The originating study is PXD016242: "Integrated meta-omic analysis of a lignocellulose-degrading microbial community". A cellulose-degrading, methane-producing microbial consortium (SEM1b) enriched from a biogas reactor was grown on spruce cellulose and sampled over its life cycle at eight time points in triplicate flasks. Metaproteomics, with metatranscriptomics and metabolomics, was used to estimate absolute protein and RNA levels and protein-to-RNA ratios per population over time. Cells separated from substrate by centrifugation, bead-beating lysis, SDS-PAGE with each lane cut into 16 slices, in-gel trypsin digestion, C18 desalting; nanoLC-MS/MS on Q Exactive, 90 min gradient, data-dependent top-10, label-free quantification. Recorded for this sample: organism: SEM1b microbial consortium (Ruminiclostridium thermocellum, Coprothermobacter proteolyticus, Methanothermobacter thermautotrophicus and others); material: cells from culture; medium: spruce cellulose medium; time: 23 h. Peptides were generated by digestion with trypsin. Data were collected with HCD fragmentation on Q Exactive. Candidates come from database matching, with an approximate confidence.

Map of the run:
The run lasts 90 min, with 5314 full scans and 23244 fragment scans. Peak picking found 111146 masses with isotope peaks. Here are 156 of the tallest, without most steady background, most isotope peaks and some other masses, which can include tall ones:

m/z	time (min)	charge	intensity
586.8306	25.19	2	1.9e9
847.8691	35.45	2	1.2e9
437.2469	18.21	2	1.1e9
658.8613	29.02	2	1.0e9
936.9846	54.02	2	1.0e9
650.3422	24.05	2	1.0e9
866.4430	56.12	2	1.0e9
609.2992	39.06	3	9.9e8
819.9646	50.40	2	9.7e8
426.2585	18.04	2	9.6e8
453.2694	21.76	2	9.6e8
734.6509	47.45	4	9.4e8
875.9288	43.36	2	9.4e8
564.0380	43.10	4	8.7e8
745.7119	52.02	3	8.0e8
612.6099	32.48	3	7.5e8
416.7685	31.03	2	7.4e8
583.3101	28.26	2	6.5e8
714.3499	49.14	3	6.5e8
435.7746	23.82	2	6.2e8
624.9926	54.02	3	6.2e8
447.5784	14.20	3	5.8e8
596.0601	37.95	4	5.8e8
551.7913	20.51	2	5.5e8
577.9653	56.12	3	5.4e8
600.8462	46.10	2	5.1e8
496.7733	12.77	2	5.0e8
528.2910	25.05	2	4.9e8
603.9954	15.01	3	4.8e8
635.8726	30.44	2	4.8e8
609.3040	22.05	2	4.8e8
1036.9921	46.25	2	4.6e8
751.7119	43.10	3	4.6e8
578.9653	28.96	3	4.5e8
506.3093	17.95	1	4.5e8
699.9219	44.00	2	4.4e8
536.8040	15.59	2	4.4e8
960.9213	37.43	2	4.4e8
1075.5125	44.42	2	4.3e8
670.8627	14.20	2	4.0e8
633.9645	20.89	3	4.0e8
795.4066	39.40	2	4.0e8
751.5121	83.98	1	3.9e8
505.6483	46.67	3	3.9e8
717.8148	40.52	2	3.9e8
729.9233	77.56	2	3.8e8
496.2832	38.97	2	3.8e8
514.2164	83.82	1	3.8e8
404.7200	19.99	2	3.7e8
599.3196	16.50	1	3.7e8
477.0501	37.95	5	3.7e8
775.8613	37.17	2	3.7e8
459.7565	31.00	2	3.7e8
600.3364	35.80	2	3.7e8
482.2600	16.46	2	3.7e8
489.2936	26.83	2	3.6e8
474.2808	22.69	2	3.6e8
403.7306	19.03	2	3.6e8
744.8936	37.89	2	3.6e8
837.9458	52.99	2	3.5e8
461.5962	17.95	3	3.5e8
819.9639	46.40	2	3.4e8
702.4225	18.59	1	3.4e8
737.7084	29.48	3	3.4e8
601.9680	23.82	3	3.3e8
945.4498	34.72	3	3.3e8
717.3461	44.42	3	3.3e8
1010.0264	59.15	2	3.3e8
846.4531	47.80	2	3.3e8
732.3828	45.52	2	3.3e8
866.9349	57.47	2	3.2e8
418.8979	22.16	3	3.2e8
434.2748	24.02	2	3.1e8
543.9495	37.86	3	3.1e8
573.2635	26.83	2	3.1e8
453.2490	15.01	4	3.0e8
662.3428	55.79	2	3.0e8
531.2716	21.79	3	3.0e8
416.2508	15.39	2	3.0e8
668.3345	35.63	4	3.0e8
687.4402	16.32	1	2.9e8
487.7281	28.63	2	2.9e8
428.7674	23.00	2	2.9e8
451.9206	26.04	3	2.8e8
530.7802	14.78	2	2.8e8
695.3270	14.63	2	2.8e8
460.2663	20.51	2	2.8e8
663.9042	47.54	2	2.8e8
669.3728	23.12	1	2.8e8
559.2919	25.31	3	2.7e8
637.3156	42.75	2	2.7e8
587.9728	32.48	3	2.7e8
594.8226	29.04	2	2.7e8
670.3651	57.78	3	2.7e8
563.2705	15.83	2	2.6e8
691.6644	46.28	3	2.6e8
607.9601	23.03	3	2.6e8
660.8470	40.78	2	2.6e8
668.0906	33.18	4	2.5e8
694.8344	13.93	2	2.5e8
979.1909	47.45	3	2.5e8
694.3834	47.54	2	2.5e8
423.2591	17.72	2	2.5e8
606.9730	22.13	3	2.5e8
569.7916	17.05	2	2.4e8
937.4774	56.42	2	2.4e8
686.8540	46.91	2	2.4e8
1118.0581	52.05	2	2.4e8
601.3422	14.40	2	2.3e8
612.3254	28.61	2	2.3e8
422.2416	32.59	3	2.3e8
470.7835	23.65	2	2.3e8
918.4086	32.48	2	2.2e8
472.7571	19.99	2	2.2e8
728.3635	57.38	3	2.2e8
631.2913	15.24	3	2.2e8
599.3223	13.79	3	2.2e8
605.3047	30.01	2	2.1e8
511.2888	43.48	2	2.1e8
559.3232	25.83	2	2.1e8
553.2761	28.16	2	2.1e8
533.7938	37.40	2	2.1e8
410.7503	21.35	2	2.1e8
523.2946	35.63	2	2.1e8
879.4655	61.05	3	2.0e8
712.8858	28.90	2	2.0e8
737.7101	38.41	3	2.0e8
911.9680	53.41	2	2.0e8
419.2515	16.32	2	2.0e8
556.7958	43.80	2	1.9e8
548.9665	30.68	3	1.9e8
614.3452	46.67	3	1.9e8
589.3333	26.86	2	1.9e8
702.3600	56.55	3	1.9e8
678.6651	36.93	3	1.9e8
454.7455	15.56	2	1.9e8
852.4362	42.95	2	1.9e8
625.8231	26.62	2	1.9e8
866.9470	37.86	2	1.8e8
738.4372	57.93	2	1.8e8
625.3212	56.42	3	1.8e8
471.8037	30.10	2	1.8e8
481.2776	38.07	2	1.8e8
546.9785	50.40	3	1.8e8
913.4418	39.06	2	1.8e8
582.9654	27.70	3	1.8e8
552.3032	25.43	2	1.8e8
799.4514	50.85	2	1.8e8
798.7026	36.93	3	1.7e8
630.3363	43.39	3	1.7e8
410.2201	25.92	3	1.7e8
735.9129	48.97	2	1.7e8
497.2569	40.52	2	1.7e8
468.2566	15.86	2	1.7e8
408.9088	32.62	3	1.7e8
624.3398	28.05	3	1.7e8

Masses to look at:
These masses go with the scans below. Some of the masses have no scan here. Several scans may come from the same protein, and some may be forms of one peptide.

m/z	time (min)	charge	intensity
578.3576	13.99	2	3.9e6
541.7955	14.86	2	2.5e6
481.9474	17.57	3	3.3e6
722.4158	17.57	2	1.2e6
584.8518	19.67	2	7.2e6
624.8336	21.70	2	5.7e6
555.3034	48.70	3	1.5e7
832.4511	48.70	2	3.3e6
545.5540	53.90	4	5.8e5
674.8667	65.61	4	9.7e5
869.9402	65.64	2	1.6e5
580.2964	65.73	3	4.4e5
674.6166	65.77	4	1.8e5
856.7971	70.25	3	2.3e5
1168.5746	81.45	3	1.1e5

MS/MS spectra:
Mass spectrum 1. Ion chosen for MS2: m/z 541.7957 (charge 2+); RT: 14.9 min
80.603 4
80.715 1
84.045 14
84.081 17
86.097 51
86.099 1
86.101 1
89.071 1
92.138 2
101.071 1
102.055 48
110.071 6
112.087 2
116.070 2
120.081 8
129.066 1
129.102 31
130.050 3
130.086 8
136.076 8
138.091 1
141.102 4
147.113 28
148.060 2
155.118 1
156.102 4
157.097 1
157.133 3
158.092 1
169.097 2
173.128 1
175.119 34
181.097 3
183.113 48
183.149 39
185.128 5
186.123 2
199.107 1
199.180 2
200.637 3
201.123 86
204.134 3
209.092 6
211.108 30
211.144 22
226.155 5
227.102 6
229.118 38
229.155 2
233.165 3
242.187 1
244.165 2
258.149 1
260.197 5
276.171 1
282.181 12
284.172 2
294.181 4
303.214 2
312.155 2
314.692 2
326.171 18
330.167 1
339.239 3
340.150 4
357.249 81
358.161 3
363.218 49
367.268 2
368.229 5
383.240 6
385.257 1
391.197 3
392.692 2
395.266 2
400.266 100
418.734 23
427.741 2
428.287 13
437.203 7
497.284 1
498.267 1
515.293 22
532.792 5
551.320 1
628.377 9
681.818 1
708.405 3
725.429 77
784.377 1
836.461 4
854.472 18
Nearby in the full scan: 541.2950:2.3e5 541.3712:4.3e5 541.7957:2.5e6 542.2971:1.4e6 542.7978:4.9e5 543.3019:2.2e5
Assigned peaks:
- 84.045: Imm-E-H2O
- 84.081: Imm-K-NH3
- 86.097: Imm-L/I
- 102.055: a(1)
- 112.087: Imm-R-NH3
- 158.092: y(1)-NH3
- 175.119: y(1)
- 183.149: int PL-CO
- 199.107: int EP-CO
- 201.123: a(2)
- 209.092: int EP-H2O
- 211.108: b(2)-H2O
- 211.144: int PL
- 226.155: int PK
- 227.102: int EP
- 229.118: b(2)
- 258.149: y(4) 2+
- 303.214: y(2)
- 314.692: y(5) 2+
- 326.171: int VEP
- 330.167: a(3)
- 340.150: b(3)-H2O
- 358.161: b(3)
- 363.218: y(6) 2+
- 383.240: y(3)-NH3
- 400.266: y(3)
- 418.734: y(7)-H2O 2+
- 427.741: y(7) 2+
- 437.203: b(4)-H2O
- 497.284: y(4)-H2O
- 498.267: y(4)-NH3
- 515.293: y(4)
- 532.792: precursor-H2O 2+
- 551.320: int PLDPK
- 628.377: y(5)
- 708.405: y(6)-NH3
- 725.429: y(6)
- 836.461: y(7)-H2O
- 854.472: y(7)
Likeliest peptide: EVEPLDPKR, probability 99%
Source protein: 4-hydroxy-3-methylbut-2-enyl diphosphate reductase (ispH, L7VNY7, Thermoclostridium stercorarium)

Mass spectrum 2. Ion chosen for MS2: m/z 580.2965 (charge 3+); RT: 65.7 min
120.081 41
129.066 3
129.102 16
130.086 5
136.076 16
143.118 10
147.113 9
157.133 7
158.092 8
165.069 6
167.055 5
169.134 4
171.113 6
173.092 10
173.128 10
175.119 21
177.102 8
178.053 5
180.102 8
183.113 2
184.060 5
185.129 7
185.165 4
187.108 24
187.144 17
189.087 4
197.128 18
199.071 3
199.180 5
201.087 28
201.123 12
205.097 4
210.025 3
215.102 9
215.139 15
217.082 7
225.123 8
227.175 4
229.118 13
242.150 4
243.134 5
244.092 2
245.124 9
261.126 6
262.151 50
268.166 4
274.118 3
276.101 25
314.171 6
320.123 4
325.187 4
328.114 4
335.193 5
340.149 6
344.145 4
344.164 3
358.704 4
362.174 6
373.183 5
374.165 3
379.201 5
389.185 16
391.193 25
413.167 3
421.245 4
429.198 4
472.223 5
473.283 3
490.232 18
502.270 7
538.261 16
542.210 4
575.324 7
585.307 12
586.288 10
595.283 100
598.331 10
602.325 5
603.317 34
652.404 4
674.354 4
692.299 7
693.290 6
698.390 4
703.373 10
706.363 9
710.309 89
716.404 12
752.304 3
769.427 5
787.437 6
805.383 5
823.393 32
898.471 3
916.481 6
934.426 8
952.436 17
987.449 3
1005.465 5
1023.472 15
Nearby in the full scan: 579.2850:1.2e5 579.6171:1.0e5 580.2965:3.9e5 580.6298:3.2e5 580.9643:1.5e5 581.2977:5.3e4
Assigned peaks:
- 120.081: Imm-F
- 157.133: int LA-CO
- 158.092: y(1)-NH3
- 173.092: int AE-CO
- 175.119: y(1)
- 177.102: int GF-CO
- 185.129: int LA
- 187.144: a(2)
- 189.087: int ES-CO
- 197.128: b(2)-H2O
- 199.071: int ES-H2O
- 199.180: int LL-CO
- 201.087: int AE
- 201.123: int LD-CO
- 205.097: int GF
- 215.139: b(2)
- 217.082: int ES
- 225.123: int EL-H2O
- 227.175: int LL
- 229.118: int LD
- 242.150: int QL
- 243.134: int EL
- 245.124: y(2)-NH3
- 261.126: int LM(ox)
- 262.151: y(2)
- 276.101: int M(ox)Q
- 314.171: int LAE
- 320.123: int DGF
- 344.164: b(3)-H2O
- 362.174: b(3)
- 373.183: y(3)-H2O
- 374.165: y(3)-NH3
- 389.185: int LM(ox)Q
- 391.193: y(3)
- 429.198: int AELD
- 472.223: b(4)-H2O
- 490.232: b(4)
- 502.270: int LM(ox)QL
- 538.261: y(4)
- 575.324: a(5)
- 585.307: b(5)-H2O
- 586.288: b(5)-NH3
- 595.283: y(5)
- 603.317: b(5)
- 652.404: b(6)-CH4SO
- 692.299: y(6)-H2O
- 693.290: y(6)-NH3
- 698.390: b(6)-H2O
- 710.309: y(6)
- 716.404: b(6)
- 769.427: b(7)-H2O
- 787.437: b(7)
- 805.383: y(7)-H2O
- 823.393: y(7)
- 898.471: b(8)-H2O
- 916.481: b(8)
- 934.426: y(8)-H2O
- 952.436: y(8)
- 1005.465: y(9)-H2O
- 1023.472: y(9)
Likeliest peptide: TLM(ox)QLLAELDGFESR, probability 99%
Source protein: Proteasome-activating nucleotidase (pan, O26824, Methanothermobacter thermautotrophicus)

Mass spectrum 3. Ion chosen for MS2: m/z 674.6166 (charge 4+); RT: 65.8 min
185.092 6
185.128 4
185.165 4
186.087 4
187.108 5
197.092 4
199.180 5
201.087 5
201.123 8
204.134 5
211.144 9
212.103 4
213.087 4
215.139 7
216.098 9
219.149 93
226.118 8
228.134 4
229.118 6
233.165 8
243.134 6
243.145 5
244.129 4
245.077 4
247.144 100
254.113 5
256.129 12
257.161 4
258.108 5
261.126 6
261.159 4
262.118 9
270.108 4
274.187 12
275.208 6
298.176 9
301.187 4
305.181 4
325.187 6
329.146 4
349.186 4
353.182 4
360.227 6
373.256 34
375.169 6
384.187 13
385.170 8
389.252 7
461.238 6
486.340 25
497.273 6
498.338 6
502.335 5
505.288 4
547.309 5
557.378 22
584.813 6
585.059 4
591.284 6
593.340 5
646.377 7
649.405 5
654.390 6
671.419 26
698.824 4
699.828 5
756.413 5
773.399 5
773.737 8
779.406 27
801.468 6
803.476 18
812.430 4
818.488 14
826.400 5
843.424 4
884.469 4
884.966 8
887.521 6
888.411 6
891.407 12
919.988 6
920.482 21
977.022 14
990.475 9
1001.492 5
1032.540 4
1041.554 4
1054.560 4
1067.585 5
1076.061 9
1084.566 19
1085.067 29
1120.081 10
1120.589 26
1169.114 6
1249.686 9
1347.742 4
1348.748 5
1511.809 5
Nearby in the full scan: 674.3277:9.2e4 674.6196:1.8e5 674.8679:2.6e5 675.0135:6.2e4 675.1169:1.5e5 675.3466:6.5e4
Assigned peaks:
- 219.149: a(2)
- 247.144: b(2)
- 256.129: int PAS
- 275.208: y(2)
- 360.227: b(3)
- 384.187: int PASQ
- 389.252: y(3)
- 497.273: int PASQI
- 502.335: y(4)
- 584.813: y(20) 4+
- 585.059: y(20) 4+ iso1
- 649.405: y(5)
- 779.406: y(20) 3+
- 920.482: y(15) 2+
- 977.022: y(16) 2+
- 1032.540: y(17)-NH3 2+
- 1076.061: y(18)-NH3 2+
- 1084.566: y(18) 2+
- 1085.067: y(18) 2+ iso1
- 1120.081: y(19) 2+
- 1120.589: y(19) 2+ iso1
Likeliest peptide: VFIPASQISDQYVKDLNQFLNKK, probability 90%
Source protein: 4-hydroxy-3-methylbut-2-enyl diphosphate reductase (ispH, L7VNY7, Thermoclostridium stercorarium)

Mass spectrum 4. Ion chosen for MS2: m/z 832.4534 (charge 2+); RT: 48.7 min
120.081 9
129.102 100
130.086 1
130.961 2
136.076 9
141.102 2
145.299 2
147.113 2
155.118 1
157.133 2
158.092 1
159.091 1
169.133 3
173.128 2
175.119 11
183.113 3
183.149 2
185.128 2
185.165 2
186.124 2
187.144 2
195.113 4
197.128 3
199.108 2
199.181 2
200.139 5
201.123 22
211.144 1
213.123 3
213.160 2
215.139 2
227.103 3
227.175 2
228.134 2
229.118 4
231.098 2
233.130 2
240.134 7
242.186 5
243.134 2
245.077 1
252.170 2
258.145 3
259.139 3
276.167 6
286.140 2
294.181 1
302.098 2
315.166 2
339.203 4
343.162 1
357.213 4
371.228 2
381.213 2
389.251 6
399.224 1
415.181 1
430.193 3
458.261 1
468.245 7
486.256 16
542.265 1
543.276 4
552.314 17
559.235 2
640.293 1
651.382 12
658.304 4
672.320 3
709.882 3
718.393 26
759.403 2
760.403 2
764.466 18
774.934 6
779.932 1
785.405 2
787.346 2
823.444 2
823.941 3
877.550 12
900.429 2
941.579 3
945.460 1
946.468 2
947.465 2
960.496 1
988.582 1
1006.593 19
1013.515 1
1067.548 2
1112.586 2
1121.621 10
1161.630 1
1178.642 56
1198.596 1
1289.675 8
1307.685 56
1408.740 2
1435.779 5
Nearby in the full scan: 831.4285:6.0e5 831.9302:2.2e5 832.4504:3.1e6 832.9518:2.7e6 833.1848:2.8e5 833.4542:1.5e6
Assigned peaks:
- 136.076: Imm-Y
- 158.092: y(1)-NH3
- 175.119: y(1)
- 185.165: int LV-CO
- 187.144: int IT-CO
- 197.128: int IT-H2O
- 199.181: int IL-CO
- 201.123: a(2)
- 213.160: int LV
- 215.139: int IT
- 227.175: int IL
- 229.118: b(2)
- 240.134: int KE-H2O
- 242.186: int LK
- 243.134: int EI
- 245.077: int DE
- 258.145: int KE
- 259.139: y(2)-NH3
- 276.167: y(2)
- 302.098: int EGD
- 315.166: int KEG
- 339.203: b(3)-H2O
- 357.213: b(3)
- 371.228: int LKE
- 389.251: y(3)
- 415.181: int GDEI
- 430.193: int KEGD
- 458.261: a(4)
- 468.245: b(4)-H2O
- 486.256: b(4)
- 543.276: b(5)
- 552.314: y(4)
- 640.293: b(6)-H2O
- 651.382: y(5)
- 658.304: b(6)
- 709.882: y(12)-NH3 2+
- 718.393: y(12) 2+
- 764.466: y(6)
- 774.934: y(13) 2+
- 787.346: b(7)
- 823.444: precursor-H2O 2+
- 823.941: precursor-NH3 2+
- 877.550: y(7)
- 900.429: b(8)
- 988.582: y(8)-H2O
- 1006.593: y(8)
- 1013.515: b(9)
- 1112.586: b(10)
- 1121.621: y(9)
- 1178.642: y(10)
- 1289.675: y(11)-H2O
- 1307.685: y(11)
- 1435.779: y(12)
Likeliest peptide: DLKEGDEILVYITR, probability 99%
Source protein: 4-hydroxy-3-methylbut-2-enyl diphosphate reductase (ispH, L7VNY7, Thermoclostridium stercorarium)

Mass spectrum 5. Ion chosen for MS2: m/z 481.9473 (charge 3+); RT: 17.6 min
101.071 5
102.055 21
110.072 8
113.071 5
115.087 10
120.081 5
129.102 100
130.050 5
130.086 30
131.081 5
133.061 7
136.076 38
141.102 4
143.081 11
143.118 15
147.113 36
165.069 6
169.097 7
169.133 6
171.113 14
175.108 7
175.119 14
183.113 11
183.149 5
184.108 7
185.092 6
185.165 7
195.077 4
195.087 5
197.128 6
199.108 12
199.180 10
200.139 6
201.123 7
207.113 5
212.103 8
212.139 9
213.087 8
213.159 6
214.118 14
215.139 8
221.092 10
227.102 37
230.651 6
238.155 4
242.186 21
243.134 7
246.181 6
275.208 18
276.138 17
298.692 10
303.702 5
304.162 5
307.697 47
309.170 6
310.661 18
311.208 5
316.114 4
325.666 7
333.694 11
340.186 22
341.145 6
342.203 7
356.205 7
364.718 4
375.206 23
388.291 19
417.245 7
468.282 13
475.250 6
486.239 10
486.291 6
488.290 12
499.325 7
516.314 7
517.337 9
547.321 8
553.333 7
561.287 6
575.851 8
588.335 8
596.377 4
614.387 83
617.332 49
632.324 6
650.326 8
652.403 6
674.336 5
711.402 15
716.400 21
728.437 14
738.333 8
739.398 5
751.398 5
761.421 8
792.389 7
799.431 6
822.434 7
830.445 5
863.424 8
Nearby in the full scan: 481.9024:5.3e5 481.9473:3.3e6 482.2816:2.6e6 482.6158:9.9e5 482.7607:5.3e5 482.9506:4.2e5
Assigned peaks:
- 102.055: Imm-E
- 129.102: y(1)-H2O
- 130.086: y(1)-NH3
- 147.113: y(1)
- 212.139: b(2)-CH4SO
- 275.208: y(2)
- 276.138: b(2)
- 298.692: y(5)-H2O 2+
- 307.697: y(5) 2+
- 309.170: b(5) 2+
- 311.208: b(3)-CH4SO
- 340.186: int PEL
- 341.145: int NPE
- 342.203: int VLE
- 356.205: y(6)-NH3 2+
- 364.718: y(6) 2+
- 375.206: b(3)
- 388.291: y(3)
- 468.282: int PELK
- 488.290: b(4)
- 499.325: y(4)-H2O
- 517.337: y(4)
- 553.333: b(5)-CH4SO
- 575.851: y(10)-H2O 2+
- 596.377: y(5)-H2O
- 614.387: y(5)
- 617.332: b(5)
- 652.403: b(6)-CH4SO
- 711.402: y(6)-NH3
- 716.400: b(6)
- 728.437: y(6)
- 830.445: b(7)
Likeliest peptide: M(ox)KVLEVNPELKK, probability 99%
Source protein: 4-hydroxy-3-methylbut-2-enyl diphosphate reductase (ispH, L7VNY7, Thermoclostridium stercorarium)

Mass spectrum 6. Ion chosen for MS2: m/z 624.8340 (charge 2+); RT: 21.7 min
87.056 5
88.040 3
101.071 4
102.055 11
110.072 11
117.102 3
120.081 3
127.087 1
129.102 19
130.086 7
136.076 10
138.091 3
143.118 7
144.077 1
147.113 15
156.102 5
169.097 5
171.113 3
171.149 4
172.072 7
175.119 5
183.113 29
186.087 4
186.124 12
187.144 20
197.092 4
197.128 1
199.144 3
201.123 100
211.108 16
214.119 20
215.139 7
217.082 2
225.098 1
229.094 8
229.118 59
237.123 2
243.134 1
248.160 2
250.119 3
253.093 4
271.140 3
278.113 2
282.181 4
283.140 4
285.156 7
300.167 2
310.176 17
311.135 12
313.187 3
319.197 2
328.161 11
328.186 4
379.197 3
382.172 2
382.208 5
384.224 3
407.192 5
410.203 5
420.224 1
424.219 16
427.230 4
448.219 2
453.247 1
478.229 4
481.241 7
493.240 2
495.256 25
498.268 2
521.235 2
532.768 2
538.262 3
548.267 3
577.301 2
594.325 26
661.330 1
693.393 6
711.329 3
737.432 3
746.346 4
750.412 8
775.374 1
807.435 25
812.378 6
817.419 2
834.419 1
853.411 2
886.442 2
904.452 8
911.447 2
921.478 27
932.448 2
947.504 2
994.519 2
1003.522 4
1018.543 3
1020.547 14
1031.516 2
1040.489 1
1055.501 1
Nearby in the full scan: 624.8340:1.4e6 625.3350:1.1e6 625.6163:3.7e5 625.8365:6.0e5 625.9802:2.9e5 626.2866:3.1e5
Assigned peaks:
- 87.056: Imm-N
- 102.055: a(1)
- 129.102: y(1)-H2O
- 130.086: y(1)-NH3
- 136.076: Imm-Y
- 143.118: int VA-CO
- 144.077: int NG-CO
- 147.113: y(1)
- 171.113: int VA
- 171.149: int VV-CO
- 172.072: int NG
- 186.087: int AN
- 186.124: int VN-CO
- 199.144: int VV
- 201.123: a(2)
- 211.108: b(2)-H2O
- 214.119: int VN
- 229.094: int NGG
- 229.118: b(2)
- 250.119: int NY-CO
- 271.140: int VNG
- 278.113: int NY
- 285.156: int VAN
- 310.176: y(2)
- 313.187: int VVN
- 328.161: int VNGG
- 328.186: b(3)
- 384.224: int VVAN
- 407.192: y(3)-NH3
- 424.219: y(3)
- 448.219: int VANY
- 478.229: y(4)-NH3
- 481.241: b(5)-H2O
- 495.256: y(4)
- 538.262: b(6)-H2O
- 577.301: y(5)-NH3
- 594.325: y(5)
- 693.393: y(6)
- 750.412: y(7)
- 807.435: y(8)
- 904.452: y(9)-NH3
- 921.478: y(9)
- 1003.522: y(10)-NH3
- 1020.547: y(10)
Likeliest peptide: EVVNGGVVANYK, probability 99%
Source protein: 4-hydroxy-3-methylbut-2-enyl diphosphate reductase (ispH, L7VNY7, Thermoclostridium stercorarium)

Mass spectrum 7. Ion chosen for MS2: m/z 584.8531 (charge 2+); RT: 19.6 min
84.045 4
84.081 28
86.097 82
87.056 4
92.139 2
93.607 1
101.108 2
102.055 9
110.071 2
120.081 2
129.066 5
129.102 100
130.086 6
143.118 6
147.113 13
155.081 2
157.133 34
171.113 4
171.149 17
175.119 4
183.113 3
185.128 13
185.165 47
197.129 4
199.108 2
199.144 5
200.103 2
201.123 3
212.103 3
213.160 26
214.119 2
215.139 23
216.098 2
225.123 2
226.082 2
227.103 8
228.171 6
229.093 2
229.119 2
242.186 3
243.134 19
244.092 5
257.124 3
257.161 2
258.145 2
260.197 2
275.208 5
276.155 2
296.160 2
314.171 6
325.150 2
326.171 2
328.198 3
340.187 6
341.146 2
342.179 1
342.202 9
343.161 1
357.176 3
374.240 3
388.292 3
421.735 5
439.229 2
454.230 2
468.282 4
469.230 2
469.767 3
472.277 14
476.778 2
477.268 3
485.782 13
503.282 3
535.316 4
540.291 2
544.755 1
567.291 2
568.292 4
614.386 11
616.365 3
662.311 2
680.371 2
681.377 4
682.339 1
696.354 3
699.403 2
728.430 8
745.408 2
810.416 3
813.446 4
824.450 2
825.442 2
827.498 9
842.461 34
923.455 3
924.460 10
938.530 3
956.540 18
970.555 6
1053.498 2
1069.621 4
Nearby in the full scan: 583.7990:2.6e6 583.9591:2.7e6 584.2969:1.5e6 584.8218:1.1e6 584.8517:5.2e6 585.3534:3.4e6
Relative to scan 5, this peptide measures about 275.13 Da lighter. Recurring here: scan 5's y(1), y(2), y(3), y(5) and y(6). Shifted by that mass: that scan's b(4) to 213.160 (b(2) here), b(5) to 342.202 (b(3) here).
Assigned peaks:
- 84.045: Imm-E-H2O
- 84.081: Imm-K-NH3
- 86.097: Imm-L/I
- 87.056: Imm-N
- 101.108: Imm-K
- 102.055: Imm-E
- 129.102: y(1)-H2O
- 130.086: y(1)-NH3
- 147.113: y(1)
- 185.165: a(2)
- 213.160: b(2)
- 275.208: y(2)
- 325.150: int EVN-H2O
- 340.187: int PEL
- 341.146: int NPE
- 342.202: b(3)
- 343.161: int EVN
- 388.292: y(3)
- 454.230: int NPEL
- 468.282: int PELK
- 469.767: y(8)-H2O 2+
- 503.282: b(9)-NH3 2+
- 535.316: y(9) 2+
- 614.386: y(5)
- 728.430: y(6)
- 827.498: y(7)
- 938.530: y(8)-H2O
- 956.540: y(8)
- 1069.621: y(9)
Likeliest peptide: VLEVNPELKK, probability 99%
Source protein: 4-hydroxy-3-methylbut-2-enyl diphosphate reductase (ispH, L7VNY7, Thermoclostridium stercorarium)
Further peaks fit a co-eluting peptide: AGAGVNNIPVEK/2 at m/z 584.82, with b(2) 129.066, b(3) 200.103, b(4) 257.124, y(2) 276.155, y(4) 472.277, y(6) 699.403, y(7) 813.446

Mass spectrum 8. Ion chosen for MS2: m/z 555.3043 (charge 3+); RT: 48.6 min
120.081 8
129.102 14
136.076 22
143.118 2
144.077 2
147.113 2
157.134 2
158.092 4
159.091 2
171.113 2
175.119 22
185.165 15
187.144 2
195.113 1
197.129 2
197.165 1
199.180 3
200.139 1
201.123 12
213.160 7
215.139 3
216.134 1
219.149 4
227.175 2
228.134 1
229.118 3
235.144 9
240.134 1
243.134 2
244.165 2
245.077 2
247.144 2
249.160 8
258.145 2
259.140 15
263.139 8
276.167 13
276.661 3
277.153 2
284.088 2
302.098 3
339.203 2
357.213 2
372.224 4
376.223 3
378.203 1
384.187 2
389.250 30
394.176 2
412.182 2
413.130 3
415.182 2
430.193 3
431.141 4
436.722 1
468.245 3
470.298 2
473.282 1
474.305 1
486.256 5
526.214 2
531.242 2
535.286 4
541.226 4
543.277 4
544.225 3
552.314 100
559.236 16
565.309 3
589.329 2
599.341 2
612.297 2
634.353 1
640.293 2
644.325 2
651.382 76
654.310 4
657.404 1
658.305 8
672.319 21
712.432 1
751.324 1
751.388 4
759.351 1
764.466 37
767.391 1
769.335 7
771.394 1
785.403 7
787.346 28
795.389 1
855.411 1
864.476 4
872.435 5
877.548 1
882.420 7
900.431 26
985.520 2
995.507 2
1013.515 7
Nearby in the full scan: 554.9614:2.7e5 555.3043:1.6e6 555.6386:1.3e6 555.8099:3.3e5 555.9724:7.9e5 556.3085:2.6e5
The same neutral mass as scan 4, in a different charge state and at about the same time. Recurring here: that scan's b(9), y(1), y(2), y(3), y(4), y(5), y(6) and y(7).
Assigned peaks:
- 136.076: Imm-Y
- 158.092: y(1)-NH3
- 175.119: y(1)
- 185.165: int LV-CO
- 187.144: int IT-CO
- 197.129: int IT-H2O
- 199.180: int IL-CO
- 201.123: a(2)
- 213.160: int LV
- 215.139: int IT
- 227.175: int IL
- 229.118: b(2)
- 240.134: int KE-H2O
- 243.134: int EI
- 245.077: int DE
- 249.160: int YI-CO
- 258.145: int KE
- 259.140: y(2)-NH3
- 263.139: b(5)-H2O 2+
- 276.167: y(2)
- 276.661: y(4) 2+
- 277.153: int YI
- 284.088: int EGD-H2O
- 302.098: int EGD
- 339.203: b(3)-H2O
- 357.213: b(3)
- 372.224: y(3)-NH3
- 376.223: int LVY
- 378.203: int YIT
- 389.250: y(3)
- 394.176: b(7) 2+
- 415.182: int GDEI
- 430.193: int KEGD
- 431.141: int EGDE
- 468.245: b(4)-H2O
- 486.256: b(4)
- 535.286: y(4)-NH3
- 543.277: b(5)
- 552.314: y(4)
- 634.353: y(5)-NH3
- 640.293: b(6)-H2O
- 651.382: y(5)
- 658.305: b(6)
- 759.351: a(7)
- 764.466: y(6)
- 769.335: b(7)-H2O
- 787.346: b(7)
- 872.435: a(8)
- 877.548: y(7)
- 882.420: b(8)-H2O
- 900.431: b(8)
- 985.520: a(9)
- 995.507: b(9)-H2O
- 1013.515: b(9)
Likeliest peptide: DLKEGDEILVYITR, probability 99%
Source protein: 4-hydroxy-3-methylbut-2-enyl diphosphate reductase (ispH, L7VNY7, Thermoclostridium stercorarium)

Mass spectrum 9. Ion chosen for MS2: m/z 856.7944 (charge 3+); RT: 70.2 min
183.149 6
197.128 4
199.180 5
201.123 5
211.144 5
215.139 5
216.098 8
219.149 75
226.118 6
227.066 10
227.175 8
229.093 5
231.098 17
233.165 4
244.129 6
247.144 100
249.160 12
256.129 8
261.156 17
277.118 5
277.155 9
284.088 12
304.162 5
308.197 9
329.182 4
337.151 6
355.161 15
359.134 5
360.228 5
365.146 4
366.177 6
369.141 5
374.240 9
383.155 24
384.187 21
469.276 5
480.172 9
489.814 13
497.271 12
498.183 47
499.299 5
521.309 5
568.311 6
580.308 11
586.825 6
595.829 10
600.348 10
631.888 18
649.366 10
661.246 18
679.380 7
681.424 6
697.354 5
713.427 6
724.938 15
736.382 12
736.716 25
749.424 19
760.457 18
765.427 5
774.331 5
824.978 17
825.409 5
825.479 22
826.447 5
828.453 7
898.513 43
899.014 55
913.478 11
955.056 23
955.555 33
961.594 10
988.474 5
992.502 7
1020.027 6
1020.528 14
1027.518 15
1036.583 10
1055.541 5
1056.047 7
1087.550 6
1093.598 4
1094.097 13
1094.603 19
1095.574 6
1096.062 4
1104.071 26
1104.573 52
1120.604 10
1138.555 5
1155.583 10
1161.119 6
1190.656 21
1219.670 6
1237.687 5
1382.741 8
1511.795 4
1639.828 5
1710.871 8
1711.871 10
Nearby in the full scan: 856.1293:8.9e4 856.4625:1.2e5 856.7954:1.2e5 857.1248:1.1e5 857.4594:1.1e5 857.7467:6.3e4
Assigned peaks:
- 219.149: a(2)
- 244.129: y(2)-NH3
- 247.144: b(2)
- 256.129: int PAS
- 261.156: y(2)
- 329.182: int SQI
- 360.228: b(3)
- 374.240: y(3)
- 384.187: int PASQ
- 497.271: int PASQI
- 521.309: y(4)
- 649.366: y(5)
- 736.716: y(19) 3+
- 1020.528: y(17) 2+
- 1056.047: y(18) 2+
- 1096.062: y(19)-NH3 2+
- 1104.573: y(19) 2+
- 1161.119: y(20) 2+
- 1711.871: y(14)
Likeliest peptide: VFIPASQISDQYVKDLNQFLNK as its M+1 isotope, probability 85%
Source protein: 4-hydroxy-3-methylbut-2-enyl diphosphate reductase (ispH, L7VNY7, Thermoclostridium stercorarium)

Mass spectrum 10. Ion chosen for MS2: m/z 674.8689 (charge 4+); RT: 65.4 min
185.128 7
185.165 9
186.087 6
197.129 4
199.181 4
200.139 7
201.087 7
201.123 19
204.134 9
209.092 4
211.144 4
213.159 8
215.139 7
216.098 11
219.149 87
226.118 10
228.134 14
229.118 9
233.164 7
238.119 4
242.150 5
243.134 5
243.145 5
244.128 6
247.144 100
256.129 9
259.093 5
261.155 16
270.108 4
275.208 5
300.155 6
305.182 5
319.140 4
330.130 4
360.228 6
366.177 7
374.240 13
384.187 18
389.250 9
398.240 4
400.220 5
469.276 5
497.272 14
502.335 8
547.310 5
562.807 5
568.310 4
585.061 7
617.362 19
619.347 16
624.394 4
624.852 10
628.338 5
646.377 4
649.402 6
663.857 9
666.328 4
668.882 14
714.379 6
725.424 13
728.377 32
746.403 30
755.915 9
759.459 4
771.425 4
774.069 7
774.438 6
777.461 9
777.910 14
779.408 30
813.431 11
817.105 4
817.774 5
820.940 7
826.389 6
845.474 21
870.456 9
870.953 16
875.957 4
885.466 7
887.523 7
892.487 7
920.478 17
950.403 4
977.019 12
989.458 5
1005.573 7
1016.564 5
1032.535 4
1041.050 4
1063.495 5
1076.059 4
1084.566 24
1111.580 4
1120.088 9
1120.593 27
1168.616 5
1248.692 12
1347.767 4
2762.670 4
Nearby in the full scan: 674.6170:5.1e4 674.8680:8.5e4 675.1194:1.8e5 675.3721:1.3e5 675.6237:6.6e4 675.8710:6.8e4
Compared with scan 3, this peptide measures about 1.01 Da heavier. The peaks in common include that scan's b(2), b(3), y(2), y(3), y(4) and y(5). Moved by the same mass, divided by the ion's charge: scan 3's y(20) 4+ to 585.061.
Assigned peaks:
- 219.149: a(2)
- 238.119: int PAS-H2O
- 247.144: b(2)
- 256.129: int PAS
- 275.208: y(2)
- 360.228: b(3)
- 384.187: int PASQ
- 389.250: y(3)
- 400.220: int ASQI
- 497.272: int PASQI
- 502.335: y(4)
- 585.061: y(20) 4+
- 624.852: y(10) 2+
- 649.402: y(5)
- 755.915: y(12) 2+
- 777.461: y(6)
- 892.487: y(7)
- 1005.573: y(8)
- 1032.535: y(17)-H2O 2+
- 1076.059: y(18)-H2O 2+
- 1111.580: y(19)-H2O 2+
- 1120.593: y(9)
- 1248.692: y(10)
- 1347.767: y(11)
Likeliest peptide: VFIPASQISDQYVKDLN(deam)QFLNKK, probability 90%
Source protein: 4-hydroxy-3-methylbut-2-enyl diphosphate reductase (ispH, L7VNY7, Thermoclostridium stercorarium)

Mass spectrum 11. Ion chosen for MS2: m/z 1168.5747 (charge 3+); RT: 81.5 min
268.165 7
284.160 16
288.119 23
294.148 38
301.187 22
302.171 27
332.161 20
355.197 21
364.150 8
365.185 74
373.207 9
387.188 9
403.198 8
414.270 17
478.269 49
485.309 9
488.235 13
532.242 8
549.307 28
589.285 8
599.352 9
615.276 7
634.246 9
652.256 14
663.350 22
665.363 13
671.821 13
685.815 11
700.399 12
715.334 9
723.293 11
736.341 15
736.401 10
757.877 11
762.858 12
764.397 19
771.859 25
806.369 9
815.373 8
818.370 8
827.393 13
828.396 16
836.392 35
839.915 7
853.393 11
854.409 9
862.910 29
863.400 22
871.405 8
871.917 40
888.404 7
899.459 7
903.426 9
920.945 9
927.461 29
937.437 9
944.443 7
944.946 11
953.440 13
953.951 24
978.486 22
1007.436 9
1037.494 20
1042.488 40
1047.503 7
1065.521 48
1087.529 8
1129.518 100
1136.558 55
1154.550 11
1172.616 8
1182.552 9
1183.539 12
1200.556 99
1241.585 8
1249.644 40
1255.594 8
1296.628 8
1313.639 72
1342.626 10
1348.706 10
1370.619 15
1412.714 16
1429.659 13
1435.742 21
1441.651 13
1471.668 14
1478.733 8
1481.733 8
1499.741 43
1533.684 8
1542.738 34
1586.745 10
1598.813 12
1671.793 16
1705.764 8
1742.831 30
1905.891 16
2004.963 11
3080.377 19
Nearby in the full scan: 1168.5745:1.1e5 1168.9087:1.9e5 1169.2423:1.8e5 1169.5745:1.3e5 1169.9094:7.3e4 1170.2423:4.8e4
Assigned peaks:
- 302.171: a(3)
- 944.946: b(18)-H2O 2+
- 953.951: b(18) 2+
- 1087.529: b(20)-NH3 2+
- 1136.558: b(21)-H2O 2+
- 1313.639: y(11)
- 1429.659: b(14)
- 1441.651: y(12)
- 1542.738: b(15)
Likeliest peptide: ISEENPGNTSTLGEIIHNRQVM(ox)EELAQRGVK plus a calcium ion in place of two protons (+37.947 Da), site not determined, probability 35%
Source protein: 4-hydroxy-3-methylbut-2-enyl diphosphate reductase (ispH, L7VNY7, Thermoclostridium stercorarium), if the peptide is right

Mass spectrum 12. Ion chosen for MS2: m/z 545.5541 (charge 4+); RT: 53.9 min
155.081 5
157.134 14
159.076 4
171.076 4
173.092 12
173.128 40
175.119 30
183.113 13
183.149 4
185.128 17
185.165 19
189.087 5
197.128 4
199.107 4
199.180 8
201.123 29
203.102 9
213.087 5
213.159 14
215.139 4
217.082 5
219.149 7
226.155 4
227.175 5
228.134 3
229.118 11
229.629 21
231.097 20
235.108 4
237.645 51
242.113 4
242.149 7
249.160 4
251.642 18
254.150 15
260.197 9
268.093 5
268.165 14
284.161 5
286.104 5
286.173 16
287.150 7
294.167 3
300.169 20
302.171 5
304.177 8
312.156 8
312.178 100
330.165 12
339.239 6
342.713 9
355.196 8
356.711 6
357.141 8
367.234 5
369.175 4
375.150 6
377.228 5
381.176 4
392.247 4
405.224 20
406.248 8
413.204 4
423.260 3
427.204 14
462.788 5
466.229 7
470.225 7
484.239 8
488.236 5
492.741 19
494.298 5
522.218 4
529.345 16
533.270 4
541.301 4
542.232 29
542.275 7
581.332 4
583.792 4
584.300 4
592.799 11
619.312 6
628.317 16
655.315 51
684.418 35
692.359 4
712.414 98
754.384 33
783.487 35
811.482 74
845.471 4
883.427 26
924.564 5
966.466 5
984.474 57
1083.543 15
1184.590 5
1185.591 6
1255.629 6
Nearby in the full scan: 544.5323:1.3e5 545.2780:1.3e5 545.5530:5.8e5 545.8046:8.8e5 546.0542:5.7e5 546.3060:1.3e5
Assigned peaks:
- 155.081: int AT-H2O
- 157.134: int IA-CO
- 173.092: int AT
- 173.128: int TV-CO
- 175.119: y(1)
- 183.113: int TV-H2O
- 185.128: int IA
- 185.165: int LV-CO
- 199.107: int TP
- 201.123: int TV
- 203.102: int TE-CO
- 213.087: int TE-H2O
- 213.159: int LV
- 229.118: int EV
- 231.097: int TE
- 251.642: b(4) 2+
- 284.161: int TVT-H2O
- 287.150: b(2)-NH3
- 294.167: y(2)-H2O
- 300.169: b(5) 2+
- 302.171: int TVT
- 304.177: b(2)
- 312.156: int VTE-H2O
- 312.178: y(2)
- 330.165: int VTE
- 356.711: b(6) 2+
- 377.228: a(3)
- 405.224: b(3)
- 406.248: b(7) 2+
- 427.204: y(3)
- 462.788: b(8) 2+
- 492.741: y(8) 2+
- 533.270: y(9)-H2O 2+
- 541.301: precursor-NH3 4+
- 542.232: y(4)
- 542.275: y(9) 2+
- 583.792: y(10)-H2O 2+
- 592.799: y(10) 2+
- 619.312: y(11)-H2O 2+
- 628.317: y(11) 2+
- 655.315: y(5)
- 684.418: a(6)
- 712.414: b(6)
- 754.384: y(6)
- 783.487: a(7)
- 811.482: b(7)
- 883.427: y(7)
- 924.564: b(8)
- 966.466: y(8)-H2O
- 984.474: y(8)
- 1083.543: y(9)
- 1184.590: y(10)
- 1185.591: y(10) iso1
- 1255.629: y(11)
Likeliest peptide: FRTPPLVIATVTEVLDDHR, probability 99%
Source protein: Proteasome-activating nucleotidase (pan, O26824, Methanothermobacter thermautotrophicus)

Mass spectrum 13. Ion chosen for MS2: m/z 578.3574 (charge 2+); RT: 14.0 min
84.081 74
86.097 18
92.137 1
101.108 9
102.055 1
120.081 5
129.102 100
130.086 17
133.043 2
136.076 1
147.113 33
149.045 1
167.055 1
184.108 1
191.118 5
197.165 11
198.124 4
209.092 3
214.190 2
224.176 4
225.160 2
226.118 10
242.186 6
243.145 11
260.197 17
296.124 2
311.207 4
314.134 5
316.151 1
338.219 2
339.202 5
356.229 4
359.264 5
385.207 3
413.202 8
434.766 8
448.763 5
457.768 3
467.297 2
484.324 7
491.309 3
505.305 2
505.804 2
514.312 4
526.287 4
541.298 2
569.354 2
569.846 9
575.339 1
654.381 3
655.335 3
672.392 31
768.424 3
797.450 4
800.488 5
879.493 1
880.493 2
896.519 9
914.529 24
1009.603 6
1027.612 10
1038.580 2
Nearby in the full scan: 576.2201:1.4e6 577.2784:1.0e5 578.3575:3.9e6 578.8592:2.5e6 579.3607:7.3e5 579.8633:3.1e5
Assigned peaks: no assignments
Likeliest peptide: unassigned

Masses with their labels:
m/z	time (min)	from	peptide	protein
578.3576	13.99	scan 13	unknown	-
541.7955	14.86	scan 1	EVEPLDPKR	ispH
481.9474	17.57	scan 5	M(ox)KVLEVNPELKK	ispH
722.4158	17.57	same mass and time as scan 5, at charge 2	M(ox)KVLEVNPELKK	ispH
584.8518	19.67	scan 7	VLEVNPELKK	ispH
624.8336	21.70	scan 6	EVVNGGVVANYK	ispH
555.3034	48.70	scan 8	DLKEGDEILVYITR	ispH
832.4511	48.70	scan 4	DLKEGDEILVYITR	ispH
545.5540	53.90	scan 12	FRTPPLVIATVTEVLDDHR	pan
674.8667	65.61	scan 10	VFIPASQISDQYVKDLN(deam)QFLNKK	ispH
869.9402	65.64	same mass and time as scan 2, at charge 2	TLM(ox)QLLAELDGFESR	pan
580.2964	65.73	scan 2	TLM(ox)QLLAELDGFESR	pan
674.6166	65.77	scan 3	VFIPASQISDQYVKDLNQFLNKK	ispH
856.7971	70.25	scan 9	VFIPASQISDQYVKDLNQFLNK as its M+1 isotope	ispH
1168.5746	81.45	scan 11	ISEENPGNTSTLGEIIHNRQVM(ox)EELAQRGVK with a calcium ion in place of two protons (+37.947 Da); the site is not settled (only a guess)	ispH, if the peptide is right

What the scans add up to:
- Scans 1, 3, 4, 5, 6, 7, 8, 9 and 10: 7 peptides of 4-hydroxy-3-methylbut-2-enyl diphosphate reductase (ispH, L7VNY7, Thermoclostridium stercorarium). These scans cover residues 350-363, 403-414, 418-440, 618-629 and 636-644 of its 678 residues. Scan 11 may belong here too.
- Scans 2 and 12: 2 peptides of Proteasome-activating nucleotidase (pan, O26824, Methanothermobacter thermautotrophicus). These scans cover residues 68-86 and 274-288 of its 410 residues.